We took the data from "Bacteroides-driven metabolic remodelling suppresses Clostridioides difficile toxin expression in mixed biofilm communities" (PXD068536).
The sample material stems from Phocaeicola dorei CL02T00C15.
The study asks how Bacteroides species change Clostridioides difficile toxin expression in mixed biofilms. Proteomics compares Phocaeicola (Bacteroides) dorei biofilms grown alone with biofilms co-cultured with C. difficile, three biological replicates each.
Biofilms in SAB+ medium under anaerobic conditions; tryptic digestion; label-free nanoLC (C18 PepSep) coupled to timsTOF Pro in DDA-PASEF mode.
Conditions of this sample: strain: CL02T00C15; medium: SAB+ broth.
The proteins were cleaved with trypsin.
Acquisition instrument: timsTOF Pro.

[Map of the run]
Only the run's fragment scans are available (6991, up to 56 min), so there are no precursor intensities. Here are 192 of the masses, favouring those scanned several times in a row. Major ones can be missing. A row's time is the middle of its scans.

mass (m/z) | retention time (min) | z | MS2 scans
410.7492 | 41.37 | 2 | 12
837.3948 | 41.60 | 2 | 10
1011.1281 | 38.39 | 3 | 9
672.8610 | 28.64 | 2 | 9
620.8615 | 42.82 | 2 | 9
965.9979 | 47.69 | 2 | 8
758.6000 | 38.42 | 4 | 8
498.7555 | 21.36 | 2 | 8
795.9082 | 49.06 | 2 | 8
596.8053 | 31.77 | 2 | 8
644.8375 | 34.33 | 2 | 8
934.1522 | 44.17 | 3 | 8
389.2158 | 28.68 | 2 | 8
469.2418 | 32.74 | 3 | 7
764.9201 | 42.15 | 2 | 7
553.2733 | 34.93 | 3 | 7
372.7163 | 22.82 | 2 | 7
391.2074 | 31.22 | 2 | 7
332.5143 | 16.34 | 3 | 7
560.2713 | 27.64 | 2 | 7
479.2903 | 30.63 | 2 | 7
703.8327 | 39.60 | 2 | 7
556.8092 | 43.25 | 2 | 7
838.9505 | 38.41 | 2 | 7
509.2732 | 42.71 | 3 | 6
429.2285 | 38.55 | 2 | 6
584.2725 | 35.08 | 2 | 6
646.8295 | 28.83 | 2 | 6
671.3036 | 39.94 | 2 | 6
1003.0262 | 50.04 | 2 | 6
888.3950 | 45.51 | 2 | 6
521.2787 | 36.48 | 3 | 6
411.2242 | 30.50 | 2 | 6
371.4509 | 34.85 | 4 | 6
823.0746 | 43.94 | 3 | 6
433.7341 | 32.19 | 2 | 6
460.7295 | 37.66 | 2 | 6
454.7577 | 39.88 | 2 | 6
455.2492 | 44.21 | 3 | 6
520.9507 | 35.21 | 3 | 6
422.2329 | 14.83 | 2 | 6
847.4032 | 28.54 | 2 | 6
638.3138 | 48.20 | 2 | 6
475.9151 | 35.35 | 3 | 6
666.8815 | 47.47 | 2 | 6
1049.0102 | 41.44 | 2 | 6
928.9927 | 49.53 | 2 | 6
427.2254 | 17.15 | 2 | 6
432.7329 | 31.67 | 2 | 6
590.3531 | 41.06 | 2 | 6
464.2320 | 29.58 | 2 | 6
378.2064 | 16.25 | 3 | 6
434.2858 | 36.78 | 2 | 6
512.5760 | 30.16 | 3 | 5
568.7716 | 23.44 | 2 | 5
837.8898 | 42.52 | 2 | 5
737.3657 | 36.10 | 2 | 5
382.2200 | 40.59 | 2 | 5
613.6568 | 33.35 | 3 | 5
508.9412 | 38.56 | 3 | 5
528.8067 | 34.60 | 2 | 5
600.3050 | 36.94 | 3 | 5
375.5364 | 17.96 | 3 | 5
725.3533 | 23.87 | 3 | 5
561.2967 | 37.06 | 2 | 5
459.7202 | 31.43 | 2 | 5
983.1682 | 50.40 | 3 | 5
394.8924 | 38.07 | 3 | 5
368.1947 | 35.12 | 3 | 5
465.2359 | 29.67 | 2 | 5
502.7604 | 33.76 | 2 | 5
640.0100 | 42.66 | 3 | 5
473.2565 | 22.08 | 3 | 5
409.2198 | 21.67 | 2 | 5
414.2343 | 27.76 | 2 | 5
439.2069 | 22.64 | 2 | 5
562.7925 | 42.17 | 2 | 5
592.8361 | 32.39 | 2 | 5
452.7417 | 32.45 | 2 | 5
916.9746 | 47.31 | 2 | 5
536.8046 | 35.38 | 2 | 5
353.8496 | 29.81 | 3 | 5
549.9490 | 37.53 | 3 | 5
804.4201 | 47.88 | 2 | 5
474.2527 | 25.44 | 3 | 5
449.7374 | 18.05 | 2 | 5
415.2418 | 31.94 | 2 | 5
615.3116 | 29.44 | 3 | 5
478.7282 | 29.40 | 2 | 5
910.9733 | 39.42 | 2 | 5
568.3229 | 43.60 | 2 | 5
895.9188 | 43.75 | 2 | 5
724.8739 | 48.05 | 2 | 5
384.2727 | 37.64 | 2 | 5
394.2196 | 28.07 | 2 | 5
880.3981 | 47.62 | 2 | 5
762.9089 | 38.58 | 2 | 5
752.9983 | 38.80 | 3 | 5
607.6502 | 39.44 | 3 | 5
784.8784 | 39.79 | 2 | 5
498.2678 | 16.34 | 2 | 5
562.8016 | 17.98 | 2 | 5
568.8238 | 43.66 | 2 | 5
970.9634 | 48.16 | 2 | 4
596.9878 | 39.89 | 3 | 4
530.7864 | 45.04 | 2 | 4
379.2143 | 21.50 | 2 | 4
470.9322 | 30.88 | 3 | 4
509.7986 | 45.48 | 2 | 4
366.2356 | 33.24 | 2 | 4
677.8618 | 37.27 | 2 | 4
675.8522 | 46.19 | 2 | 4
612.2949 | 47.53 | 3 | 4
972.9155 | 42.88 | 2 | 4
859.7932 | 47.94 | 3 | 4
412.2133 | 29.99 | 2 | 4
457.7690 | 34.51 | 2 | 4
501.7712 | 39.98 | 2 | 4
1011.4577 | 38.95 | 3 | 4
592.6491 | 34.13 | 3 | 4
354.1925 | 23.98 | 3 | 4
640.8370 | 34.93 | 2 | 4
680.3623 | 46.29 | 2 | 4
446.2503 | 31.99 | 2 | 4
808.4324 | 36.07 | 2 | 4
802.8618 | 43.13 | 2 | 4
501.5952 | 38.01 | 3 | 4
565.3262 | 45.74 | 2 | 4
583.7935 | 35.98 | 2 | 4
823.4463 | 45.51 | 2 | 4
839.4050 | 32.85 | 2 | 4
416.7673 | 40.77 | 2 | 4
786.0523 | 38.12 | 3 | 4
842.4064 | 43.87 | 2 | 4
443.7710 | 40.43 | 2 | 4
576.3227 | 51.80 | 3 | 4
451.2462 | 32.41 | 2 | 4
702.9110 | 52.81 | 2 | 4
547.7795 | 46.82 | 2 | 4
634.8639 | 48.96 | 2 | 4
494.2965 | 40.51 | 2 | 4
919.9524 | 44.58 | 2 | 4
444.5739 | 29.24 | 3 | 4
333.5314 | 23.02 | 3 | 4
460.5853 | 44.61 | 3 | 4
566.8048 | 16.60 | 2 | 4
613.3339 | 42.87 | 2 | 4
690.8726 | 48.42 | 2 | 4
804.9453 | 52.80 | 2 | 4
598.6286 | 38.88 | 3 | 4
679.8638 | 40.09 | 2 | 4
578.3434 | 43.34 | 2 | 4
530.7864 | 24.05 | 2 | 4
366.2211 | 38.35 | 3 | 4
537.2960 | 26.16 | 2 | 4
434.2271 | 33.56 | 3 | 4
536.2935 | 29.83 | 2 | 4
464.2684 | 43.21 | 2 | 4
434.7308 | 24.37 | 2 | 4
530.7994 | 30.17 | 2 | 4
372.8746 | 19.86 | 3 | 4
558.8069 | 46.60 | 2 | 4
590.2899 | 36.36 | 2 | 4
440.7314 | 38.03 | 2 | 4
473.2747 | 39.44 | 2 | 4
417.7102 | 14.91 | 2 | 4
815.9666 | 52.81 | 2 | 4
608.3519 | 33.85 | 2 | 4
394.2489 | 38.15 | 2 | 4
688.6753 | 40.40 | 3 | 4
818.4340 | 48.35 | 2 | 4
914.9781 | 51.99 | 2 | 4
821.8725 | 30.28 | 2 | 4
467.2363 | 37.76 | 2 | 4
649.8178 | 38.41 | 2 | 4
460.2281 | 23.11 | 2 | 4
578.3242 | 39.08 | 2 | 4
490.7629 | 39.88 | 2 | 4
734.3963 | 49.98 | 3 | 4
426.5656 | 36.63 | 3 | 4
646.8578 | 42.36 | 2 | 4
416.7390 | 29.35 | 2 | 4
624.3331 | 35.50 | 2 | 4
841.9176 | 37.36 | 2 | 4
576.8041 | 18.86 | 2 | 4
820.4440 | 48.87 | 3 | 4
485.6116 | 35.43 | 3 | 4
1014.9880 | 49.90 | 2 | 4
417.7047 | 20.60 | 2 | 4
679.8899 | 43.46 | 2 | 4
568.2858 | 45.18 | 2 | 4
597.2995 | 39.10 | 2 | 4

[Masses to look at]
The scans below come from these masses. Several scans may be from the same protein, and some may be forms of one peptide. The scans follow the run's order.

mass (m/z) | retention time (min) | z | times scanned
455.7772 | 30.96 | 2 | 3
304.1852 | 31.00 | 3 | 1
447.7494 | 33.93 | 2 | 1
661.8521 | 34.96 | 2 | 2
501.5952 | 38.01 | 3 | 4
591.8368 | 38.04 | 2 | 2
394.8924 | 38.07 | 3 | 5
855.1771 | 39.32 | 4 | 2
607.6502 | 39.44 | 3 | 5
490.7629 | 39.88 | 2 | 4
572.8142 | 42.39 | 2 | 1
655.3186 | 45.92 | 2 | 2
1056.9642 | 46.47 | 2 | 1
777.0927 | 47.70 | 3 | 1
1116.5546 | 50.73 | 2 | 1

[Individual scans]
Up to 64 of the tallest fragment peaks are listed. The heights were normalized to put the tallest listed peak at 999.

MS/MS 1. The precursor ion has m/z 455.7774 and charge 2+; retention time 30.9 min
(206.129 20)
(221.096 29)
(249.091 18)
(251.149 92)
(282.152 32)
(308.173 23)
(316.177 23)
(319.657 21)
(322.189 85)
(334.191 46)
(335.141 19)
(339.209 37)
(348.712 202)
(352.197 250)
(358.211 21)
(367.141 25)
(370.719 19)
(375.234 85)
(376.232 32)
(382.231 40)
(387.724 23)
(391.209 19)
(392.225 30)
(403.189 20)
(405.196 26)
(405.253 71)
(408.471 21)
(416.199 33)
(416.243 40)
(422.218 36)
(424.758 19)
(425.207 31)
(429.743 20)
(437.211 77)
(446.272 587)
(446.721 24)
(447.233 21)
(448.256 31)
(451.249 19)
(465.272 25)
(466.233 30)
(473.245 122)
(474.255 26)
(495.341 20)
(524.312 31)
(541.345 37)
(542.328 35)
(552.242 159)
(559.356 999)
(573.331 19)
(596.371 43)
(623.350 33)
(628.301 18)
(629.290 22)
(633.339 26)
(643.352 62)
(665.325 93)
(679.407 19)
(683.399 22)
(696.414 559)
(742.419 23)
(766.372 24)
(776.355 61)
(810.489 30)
Assignment: TLHLASIR
Match confidence: confident, 99%
From: Histidine decarboxylase (CE91St7_03630, A0A076J249)
Ions assigned: 251.149 internal LH; 322.189 internal HLA; 334.191 b3-18; 348.712 y6^2; 352.197 b3; 358.211 y3-17; 375.234 y3; 405.253 y7^2; 446.272 y4; 541.345 y5-18; 542.328 y5-17; 559.356 y5; 623.350 b6; 696.414 y6

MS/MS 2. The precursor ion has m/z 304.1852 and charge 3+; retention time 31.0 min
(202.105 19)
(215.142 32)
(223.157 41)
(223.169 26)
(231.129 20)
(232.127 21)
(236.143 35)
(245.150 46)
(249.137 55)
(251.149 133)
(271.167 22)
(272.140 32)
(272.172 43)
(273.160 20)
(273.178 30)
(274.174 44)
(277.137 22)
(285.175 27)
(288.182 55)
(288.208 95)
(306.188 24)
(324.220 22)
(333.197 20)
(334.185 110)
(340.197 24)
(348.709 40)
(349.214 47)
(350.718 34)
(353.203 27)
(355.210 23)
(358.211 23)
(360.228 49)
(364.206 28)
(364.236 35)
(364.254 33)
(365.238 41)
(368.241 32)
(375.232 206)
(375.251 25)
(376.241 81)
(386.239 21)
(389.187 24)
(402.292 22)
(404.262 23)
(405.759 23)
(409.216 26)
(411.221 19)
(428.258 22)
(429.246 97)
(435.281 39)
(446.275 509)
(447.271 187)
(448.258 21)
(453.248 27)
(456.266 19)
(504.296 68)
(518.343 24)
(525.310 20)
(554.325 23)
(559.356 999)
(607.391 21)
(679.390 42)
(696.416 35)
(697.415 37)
The same neutral mass as scan 1, in a different charge state and at about the same time. Recurring here: scan 1's y3, y4, y5, y6 and y6^2.
Assignment: TLHLASIR
Match confidence: confident, 99%
From: Histidine decarboxylase (CE91St7_03630, A0A076J249)
Ions assigned: 215.142 b2; 223.157 internal LH-28; 251.149 internal LH; 288.208 y2; 334.185 b3-18; 340.197 y6-17^2; 348.709 y6^2; 358.211 y3-17; 364.236 internal LHL; 375.232 y3; 428.258 y4-18; 429.246 y4-17; 446.275 y4; 447.271 b4-18; 559.356 y5; 679.390 y6-17; 696.416 y6

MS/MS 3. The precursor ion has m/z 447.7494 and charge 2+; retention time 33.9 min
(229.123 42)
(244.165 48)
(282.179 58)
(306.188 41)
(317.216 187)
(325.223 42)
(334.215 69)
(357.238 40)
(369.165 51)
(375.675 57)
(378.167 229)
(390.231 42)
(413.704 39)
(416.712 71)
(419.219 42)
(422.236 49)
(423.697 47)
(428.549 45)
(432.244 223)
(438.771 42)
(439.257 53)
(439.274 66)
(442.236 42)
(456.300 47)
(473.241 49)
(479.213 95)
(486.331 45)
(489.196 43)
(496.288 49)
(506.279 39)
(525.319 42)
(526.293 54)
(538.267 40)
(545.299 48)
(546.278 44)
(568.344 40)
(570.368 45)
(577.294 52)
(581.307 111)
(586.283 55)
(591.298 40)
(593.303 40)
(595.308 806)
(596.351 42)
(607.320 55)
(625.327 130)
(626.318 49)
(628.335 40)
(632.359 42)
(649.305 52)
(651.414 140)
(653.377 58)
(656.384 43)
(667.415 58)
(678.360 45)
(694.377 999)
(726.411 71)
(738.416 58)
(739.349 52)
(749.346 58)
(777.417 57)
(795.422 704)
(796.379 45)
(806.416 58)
Assignment: VTVYDLGK
Match confidence: confident, 99%
From: Histidine decarboxylase (CE91St7_03630, A0A076J249)
Ions assigned: 282.179 b3-18; 317.216 y3; 378.167 internal VYD; 432.244 y4; 479.213 internal TVYD; 577.294 y5-18; 595.308 y5; 694.377 y6; 777.417 y7-18; 795.422 y7

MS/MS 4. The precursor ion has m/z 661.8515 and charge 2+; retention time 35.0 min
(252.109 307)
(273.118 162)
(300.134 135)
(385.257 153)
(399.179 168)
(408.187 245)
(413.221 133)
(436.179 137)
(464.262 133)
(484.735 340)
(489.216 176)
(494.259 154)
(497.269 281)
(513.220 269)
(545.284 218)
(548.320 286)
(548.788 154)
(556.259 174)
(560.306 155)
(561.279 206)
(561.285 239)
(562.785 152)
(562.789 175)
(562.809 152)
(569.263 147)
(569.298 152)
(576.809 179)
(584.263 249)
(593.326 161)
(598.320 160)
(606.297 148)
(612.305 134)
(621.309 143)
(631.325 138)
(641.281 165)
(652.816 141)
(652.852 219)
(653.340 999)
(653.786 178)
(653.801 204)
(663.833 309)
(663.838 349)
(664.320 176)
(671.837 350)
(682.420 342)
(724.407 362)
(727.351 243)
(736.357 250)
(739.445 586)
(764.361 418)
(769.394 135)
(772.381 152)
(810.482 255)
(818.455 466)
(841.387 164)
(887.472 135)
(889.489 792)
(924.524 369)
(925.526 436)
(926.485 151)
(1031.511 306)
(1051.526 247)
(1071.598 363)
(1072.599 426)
Assignment: HNFNAGPSILPR
Match confidence: confident, 99%
From: Phosphoserine aminotransferase (serC, A0A5C6KGC3)
Ions assigned: 252.109 b2; 385.257 y3; 399.179 b3; 513.220 b4; 556.259 a5; 584.263 b5; 593.326 y11^2; 641.281 b6; 652.852 p-18^2; 653.340 p-17^2; 682.420 y6; 739.445 y7; 810.482 y8; 924.524 y9; 1051.526 b10; 1071.598 y10; 1072.599 y10 iso1

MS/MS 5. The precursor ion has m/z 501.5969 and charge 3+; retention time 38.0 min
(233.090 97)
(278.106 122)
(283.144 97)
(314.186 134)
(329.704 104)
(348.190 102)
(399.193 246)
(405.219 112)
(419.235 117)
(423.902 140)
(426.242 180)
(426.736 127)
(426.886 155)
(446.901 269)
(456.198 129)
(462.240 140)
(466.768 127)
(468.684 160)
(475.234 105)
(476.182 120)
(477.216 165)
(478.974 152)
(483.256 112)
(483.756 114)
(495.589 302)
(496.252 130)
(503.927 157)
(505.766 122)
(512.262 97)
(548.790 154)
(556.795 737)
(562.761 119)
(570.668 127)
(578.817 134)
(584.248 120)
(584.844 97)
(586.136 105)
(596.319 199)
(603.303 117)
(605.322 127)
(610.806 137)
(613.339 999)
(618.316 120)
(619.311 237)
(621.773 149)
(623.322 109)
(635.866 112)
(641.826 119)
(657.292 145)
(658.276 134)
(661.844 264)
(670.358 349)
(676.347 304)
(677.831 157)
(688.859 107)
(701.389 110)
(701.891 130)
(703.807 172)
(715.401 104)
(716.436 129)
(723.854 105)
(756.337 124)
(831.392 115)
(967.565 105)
Assignment: YNIFNHGPIVSNK
Match confidence: confident, 99%
From: RagB/SusD family nutrient uptake outer membrane protein (CE91St7_06020, A0AA37KCK7)
Ions assigned: 348.190 y3; 426.242 y8^2; 456.198 internal FNHG; 483.256 y9^2; 483.756 y9^2 iso1; 495.589 p-18^3; 512.262 internal IFNH; 556.795 y10^2; 613.339 y11^2; 661.844 y12-17^2; 670.358 y12^2

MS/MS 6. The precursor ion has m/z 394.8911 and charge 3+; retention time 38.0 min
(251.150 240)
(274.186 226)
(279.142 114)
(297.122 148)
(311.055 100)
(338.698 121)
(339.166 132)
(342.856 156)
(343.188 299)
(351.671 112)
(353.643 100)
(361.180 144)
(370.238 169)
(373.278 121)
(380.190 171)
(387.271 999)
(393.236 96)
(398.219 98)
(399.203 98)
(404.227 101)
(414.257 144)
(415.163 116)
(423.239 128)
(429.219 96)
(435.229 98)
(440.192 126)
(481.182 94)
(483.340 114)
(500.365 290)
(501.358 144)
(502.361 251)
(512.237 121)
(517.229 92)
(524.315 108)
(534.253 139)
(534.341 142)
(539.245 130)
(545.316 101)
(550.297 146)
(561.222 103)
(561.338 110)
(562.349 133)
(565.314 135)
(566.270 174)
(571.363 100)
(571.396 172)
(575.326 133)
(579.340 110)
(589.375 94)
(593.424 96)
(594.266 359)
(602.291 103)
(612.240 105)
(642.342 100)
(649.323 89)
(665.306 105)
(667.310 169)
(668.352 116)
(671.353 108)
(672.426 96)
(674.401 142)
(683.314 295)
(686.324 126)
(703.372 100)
Assignment: IHEMTALLVR
Match confidence: confident, 99%
From: Histidine decarboxylase (CE91St7_03630, A0A076J249)
Ions assigned: 251.150 b2; 274.186 y2; 370.238 y3-17; 380.190 b3; 387.271 y3; 393.236 y7-18^2; 500.365 y4; 571.396 y5; 594.266 b5-18; 665.306 b6-18; 683.314 b6

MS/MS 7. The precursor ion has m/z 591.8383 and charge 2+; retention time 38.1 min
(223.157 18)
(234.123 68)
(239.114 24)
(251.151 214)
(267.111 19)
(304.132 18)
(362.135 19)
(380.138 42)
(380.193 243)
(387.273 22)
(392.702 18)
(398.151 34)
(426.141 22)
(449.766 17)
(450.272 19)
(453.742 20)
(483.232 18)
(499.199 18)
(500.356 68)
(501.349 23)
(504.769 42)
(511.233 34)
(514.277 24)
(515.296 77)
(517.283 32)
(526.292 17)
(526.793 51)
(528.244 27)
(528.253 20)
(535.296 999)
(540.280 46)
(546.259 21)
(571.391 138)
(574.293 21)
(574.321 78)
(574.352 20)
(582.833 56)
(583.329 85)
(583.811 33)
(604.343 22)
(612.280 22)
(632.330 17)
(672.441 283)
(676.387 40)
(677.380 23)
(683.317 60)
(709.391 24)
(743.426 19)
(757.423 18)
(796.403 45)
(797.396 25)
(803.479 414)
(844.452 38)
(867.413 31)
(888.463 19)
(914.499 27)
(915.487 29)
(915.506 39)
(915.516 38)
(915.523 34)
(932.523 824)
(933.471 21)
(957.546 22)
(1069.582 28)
The same neutral mass as scan 6, at another charge and at about the same time. The peaks in common include scan 6's b2, b3, b6, y3, y4 and y5.
Assignment: IHEMTALLVR
Match confidence: confident, 99%
From: Histidine decarboxylase (CE91St7_03630, A0A076J249)
Ions assigned: 223.157 a2; 239.114 internal HE-28; 251.151 b2; 267.111 internal HE; 304.132 internal MTA; 362.135 internal EMT; 380.138 internal HEM-18; 380.193 b3; 387.273 y3; 398.151 internal HEM; 499.199 internal HEMT; 500.356 y4; 511.233 b4; 526.292 y9-18^2; 535.296 y9^2; 571.391 y5; 582.833 p-18^2; 583.329 p-17^2; 612.280 b5; 672.441 y6; 683.317 b6; 796.403 b7; 803.479 y7; 915.506 y8-17; 932.523 y8; 1069.582 y9

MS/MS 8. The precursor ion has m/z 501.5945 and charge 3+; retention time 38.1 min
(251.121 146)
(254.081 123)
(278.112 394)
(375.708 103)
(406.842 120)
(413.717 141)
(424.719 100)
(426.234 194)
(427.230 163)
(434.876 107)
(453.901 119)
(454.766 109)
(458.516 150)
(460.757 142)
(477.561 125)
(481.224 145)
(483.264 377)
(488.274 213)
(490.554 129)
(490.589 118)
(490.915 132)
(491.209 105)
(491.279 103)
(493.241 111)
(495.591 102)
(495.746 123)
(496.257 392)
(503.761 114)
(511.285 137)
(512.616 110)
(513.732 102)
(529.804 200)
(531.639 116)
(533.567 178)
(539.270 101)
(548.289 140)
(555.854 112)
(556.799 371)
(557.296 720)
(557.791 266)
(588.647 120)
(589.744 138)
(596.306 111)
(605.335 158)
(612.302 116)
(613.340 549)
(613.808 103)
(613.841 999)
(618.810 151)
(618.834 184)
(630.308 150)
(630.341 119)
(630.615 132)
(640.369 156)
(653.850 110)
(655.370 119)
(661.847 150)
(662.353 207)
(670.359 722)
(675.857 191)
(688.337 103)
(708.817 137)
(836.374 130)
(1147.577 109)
Same precursor as scan 5 and at about the same time. The peaks in common include scan 5's y8^2, y9^2, y10^2, y11^2 and y12^2.
Assignment: YNIFNHGPIVSNK
Match confidence: probable, 90%
From: RagB/SusD family nutrient uptake outer membrane protein (CE91St7_06020, A0AA37KCK7)
Ions assigned: 278.112 b2; 426.234 y8^2; 483.264 y9^2; 495.591 p-18^3; 511.285 internal PIVSN; 548.289 y10-17^2; 556.799 y10^2; 613.340 y11^2; 640.369 y6-17; 661.847 y12-17^2; 662.353 y12-17^2 iso1; 670.359 y12^2

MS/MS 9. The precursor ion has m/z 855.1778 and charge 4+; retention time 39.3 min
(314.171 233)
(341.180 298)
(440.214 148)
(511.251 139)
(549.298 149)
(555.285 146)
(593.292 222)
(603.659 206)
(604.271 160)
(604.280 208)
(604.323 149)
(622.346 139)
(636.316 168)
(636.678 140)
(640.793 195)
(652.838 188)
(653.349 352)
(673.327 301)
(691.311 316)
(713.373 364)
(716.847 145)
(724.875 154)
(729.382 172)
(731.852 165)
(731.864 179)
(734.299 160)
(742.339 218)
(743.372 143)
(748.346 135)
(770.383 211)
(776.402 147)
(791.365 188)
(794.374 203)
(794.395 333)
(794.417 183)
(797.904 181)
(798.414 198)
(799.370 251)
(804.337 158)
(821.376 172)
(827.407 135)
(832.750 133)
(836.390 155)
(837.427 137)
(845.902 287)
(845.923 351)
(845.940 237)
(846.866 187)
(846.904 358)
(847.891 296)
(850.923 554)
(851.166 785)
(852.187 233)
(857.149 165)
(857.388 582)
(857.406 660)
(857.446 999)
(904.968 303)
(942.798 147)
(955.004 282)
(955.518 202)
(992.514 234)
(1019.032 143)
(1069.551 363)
Assignment: no confident match

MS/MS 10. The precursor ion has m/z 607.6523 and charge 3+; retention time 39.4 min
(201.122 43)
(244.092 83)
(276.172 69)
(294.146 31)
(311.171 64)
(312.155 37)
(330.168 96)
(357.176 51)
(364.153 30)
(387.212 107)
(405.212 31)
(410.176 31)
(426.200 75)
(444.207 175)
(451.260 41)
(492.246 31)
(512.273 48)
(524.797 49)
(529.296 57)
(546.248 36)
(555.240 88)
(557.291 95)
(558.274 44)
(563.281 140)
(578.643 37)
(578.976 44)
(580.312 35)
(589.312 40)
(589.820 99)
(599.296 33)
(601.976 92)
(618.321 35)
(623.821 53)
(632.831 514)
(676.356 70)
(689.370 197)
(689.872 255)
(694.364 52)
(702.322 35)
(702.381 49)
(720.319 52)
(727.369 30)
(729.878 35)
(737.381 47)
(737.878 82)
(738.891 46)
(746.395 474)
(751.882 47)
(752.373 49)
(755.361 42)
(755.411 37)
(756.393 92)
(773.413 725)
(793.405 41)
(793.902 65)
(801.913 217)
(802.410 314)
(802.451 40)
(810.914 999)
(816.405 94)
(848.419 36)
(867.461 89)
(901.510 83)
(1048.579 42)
Assignment: not identified

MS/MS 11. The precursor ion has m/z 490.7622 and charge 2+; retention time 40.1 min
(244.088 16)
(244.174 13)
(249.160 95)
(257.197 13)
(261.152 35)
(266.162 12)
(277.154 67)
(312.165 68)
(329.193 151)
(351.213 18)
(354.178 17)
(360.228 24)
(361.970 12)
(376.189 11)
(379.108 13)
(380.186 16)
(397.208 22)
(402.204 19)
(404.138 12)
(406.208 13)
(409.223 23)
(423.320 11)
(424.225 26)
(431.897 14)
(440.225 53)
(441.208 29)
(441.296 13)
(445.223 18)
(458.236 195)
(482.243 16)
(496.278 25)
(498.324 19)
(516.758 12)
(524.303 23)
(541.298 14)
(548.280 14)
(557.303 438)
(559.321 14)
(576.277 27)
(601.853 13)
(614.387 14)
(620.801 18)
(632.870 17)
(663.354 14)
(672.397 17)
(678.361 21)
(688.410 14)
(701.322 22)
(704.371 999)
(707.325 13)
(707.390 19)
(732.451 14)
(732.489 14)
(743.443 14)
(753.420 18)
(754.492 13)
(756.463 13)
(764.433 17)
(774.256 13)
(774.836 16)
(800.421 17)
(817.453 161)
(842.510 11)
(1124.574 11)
Assignment: YLFVEPGR
Match confidence: confident, 99%
From: Histidine decarboxylase (CE91St7_03630, A0A076J249)
Ions assigned: 249.160 a2; 277.154 b2; 312.165 y3-17; 329.193 y3; 360.228 internal LFV; 376.189 internal FVE; 406.208 b3-18; 424.225 b3; 440.225 y4-18; 441.208 y4-17; 458.236 y4; 557.303 y5; 704.371 y6; 817.453 y7

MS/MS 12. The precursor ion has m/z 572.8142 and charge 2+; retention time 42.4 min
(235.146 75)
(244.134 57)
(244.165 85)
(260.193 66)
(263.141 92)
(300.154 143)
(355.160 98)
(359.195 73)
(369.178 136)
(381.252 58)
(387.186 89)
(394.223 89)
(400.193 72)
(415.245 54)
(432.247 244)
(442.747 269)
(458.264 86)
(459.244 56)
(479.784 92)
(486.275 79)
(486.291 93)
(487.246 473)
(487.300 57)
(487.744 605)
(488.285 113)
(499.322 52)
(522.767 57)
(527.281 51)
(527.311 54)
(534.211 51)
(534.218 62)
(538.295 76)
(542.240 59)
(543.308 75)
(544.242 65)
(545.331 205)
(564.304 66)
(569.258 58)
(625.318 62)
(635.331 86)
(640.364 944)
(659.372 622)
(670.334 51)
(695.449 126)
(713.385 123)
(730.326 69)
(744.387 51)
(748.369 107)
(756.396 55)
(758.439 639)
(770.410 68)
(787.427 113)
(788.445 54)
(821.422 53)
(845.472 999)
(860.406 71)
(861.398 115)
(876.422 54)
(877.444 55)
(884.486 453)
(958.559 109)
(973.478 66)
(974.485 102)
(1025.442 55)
Assignment: ADLSVNIGDLK
Match confidence: confident, 99%
From: Dihydroorotate dehydrogenase (pyrD, A0A5C6L6T5)
Ions assigned: 260.193 y2; 300.154 b3; 359.195 a4; 369.178 b4-18; 387.186 b4; 432.247 y4; 479.784 y9^2; 527.311 y5-18; 545.331 y5; 564.304 p-17^2; 659.372 y6; 713.385 b7; 758.439 y7; 770.410 b8; 845.472 y8; 958.559 y9

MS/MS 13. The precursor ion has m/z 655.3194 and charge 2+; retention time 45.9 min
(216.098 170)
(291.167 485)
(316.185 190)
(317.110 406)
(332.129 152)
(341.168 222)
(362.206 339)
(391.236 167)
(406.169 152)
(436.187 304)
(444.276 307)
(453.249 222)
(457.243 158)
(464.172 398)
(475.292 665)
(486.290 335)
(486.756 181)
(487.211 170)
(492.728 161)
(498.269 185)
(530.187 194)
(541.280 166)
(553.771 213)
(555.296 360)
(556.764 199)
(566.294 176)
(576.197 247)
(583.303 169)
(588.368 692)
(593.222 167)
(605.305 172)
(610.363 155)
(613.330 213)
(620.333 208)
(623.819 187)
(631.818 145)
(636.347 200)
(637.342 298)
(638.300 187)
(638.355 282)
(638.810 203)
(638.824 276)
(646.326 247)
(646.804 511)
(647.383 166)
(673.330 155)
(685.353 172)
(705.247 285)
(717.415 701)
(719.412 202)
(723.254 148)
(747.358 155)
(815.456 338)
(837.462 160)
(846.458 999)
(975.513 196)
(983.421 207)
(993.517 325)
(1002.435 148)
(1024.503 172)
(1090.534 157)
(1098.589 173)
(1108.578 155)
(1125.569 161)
Assignment: DSNFEELLASGK
Match confidence: confident, 99%
From: Thioredoxin (trxA, A0A076IT73)
Ions assigned: 216.098 internal ASG; 291.167 y3; 317.110 b3; 362.206 y4; 464.172 b4; 475.292 y5; 576.197 b5-17; 588.368 y6; 593.222 b5; 646.804 p-17^2; 705.247 b6-17; 717.415 y7; 846.458 y8; 975.513 y9-18; 993.517 y9; 1002.435 b9-17; 1090.534 y10-17

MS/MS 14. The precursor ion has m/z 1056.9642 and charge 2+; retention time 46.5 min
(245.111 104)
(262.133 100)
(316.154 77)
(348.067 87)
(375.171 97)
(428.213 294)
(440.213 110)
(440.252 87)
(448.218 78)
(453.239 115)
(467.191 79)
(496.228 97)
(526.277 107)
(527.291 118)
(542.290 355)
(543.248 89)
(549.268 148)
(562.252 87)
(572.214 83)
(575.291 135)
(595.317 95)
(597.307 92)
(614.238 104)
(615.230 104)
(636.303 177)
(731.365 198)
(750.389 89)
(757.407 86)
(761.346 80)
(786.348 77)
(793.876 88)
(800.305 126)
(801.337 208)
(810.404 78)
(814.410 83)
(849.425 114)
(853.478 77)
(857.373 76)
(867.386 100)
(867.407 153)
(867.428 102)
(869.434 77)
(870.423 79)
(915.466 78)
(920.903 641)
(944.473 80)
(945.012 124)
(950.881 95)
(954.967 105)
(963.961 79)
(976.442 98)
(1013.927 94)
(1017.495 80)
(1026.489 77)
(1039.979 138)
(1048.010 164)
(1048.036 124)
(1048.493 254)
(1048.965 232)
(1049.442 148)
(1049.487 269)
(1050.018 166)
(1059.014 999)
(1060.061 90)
Assignment: SGQPDEWGETYNLSTWDK
Match confidence: probable, 90%
From: RagB/SusD family nutrient uptake outer membrane protein (CE91St7_06020, A0AA37KCK7)
Ions assigned: 245.111 y2-17; 448.218 y3; 467.191 b5-18; 549.268 y4; 614.238 b6; 636.303 y5; 731.365 y6-18; 800.305 b7; 920.903 y15^2; 1026.489 y8

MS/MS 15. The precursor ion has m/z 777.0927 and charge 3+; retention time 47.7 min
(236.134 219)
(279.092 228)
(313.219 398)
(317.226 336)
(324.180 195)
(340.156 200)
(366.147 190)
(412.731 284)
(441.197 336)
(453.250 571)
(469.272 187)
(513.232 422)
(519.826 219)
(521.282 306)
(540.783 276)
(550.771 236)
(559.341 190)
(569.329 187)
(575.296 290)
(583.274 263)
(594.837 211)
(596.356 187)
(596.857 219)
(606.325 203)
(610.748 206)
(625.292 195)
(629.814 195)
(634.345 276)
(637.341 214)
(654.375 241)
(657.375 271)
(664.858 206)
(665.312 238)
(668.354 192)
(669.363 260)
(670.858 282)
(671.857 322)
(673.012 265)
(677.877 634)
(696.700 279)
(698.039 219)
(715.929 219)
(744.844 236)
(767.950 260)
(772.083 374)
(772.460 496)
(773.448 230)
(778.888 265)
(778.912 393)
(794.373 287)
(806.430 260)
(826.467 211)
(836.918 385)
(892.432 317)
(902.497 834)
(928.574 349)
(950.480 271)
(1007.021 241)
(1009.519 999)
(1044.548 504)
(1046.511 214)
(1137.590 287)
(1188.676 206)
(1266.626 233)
Assignment: KIAPDVEALAEEYKDQVIIGK
Match confidence: probable, 90%
From: Thioredoxin (trxA, A0A076IT73)
Ions assigned: 313.219 b3; 412.731 b8^2; 469.272 b9^2; 696.700 y19^3; 772.460 y7; 806.430 b8-18; 836.918 b15^2; 892.432 b16-17^2; 950.480 b17^2; 1007.021 b18^2; 1044.548 y19^2

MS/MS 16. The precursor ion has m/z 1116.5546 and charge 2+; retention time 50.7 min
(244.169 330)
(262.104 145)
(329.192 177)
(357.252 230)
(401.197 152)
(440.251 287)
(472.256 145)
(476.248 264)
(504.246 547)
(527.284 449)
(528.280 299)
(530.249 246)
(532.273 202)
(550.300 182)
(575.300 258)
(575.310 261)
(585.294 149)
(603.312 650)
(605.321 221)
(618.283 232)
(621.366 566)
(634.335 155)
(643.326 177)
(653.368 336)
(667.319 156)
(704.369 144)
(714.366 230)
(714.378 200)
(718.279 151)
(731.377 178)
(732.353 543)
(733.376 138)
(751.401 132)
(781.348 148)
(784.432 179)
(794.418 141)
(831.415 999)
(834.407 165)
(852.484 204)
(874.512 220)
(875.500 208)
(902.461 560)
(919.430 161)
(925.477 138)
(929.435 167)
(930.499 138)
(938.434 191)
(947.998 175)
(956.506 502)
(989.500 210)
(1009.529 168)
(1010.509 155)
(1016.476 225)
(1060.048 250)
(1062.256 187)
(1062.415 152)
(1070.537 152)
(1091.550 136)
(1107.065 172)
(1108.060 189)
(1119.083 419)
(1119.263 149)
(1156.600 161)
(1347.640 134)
Assignment: AFGEVVEVASSAEATYTYIPK
Match confidence: confident, 99%
From: Phosphoserine aminotransferase (serC, A0A5C6KGC3)
Ions assigned: 244.169 y2; 357.252 y3; 476.248 a5; 504.246 b5; 585.294 b6-18; 603.312 b6; 621.366 y5; 732.353 b7; 784.432 y6; 831.415 b8; 902.461 b9; 956.506 y8; 989.500 b10; 1108.060 p-17^2; 1156.600 y10; 1347.640 b14

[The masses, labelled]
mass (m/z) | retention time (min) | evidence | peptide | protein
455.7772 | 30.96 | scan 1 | TLHLASIR | Histidine decarboxylase (A0A076J249)
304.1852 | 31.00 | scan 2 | TLHLASIR | Histidine decarboxylase (A0A076J249)
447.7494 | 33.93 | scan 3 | VTVYDLGK | Histidine decarboxylase (A0A076J249)
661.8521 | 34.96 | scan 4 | HNFNAGPSILPR | serC
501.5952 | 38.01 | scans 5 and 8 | YNIFNHGPIVSNK | RagB/SusD family nutrient uptake outer membrane protein (A0AA37KCK7)
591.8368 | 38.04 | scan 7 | IHEMTALLVR | Histidine decarboxylase (A0A076J249)
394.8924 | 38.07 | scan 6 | IHEMTALLVR | Histidine decarboxylase (A0A076J249)
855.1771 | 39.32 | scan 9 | unlabelled | -
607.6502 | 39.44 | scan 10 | unlabelled | -
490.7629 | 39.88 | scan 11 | YLFVEPGR | Histidine decarboxylase (A0A076J249)
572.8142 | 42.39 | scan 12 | ADLSVNIGDLK | pyrD
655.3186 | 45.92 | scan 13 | DSNFEELLASGK | trxA
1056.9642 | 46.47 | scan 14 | SGQPDEWGETYNLSTWDK | RagB/SusD family nutrient uptake outer membrane protein (A0AA37KCK7)
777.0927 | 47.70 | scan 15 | KIAPDVEALAEEYKDQVIIGK | trxA
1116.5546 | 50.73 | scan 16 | AFGEVVEVASSAEATYTYIPK | serC

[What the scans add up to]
- Scans 1, 2, 3, 6, 7 and 11: 4 peptides of Histidine decarboxylase (CE91St7_03630, A0A076J249). These scans cover residues 74-81, 159-168, 174-181 and 186-193 of its 202 residues.
- Scans 4 and 16: 2 peptides of Phosphoserine aminotransferase (serC, A0A5C6KGC3). These scans cover residues 4-15 and 109-129 of its 356 residues.
- Scans 5, 8 and 14: 2 peptides of RagB/SusD family nutrient uptake outer membrane protein (CE91St7_06020, A0AA37KCK7). These scans cover residues 568-585 and 604-616 of its 674 residues.
- Scans 13 and 15: 2 peptides of Thioredoxin (trxA, A0A076IT73). These scans cover residues 7-18 and 34-54 of its 104 residues.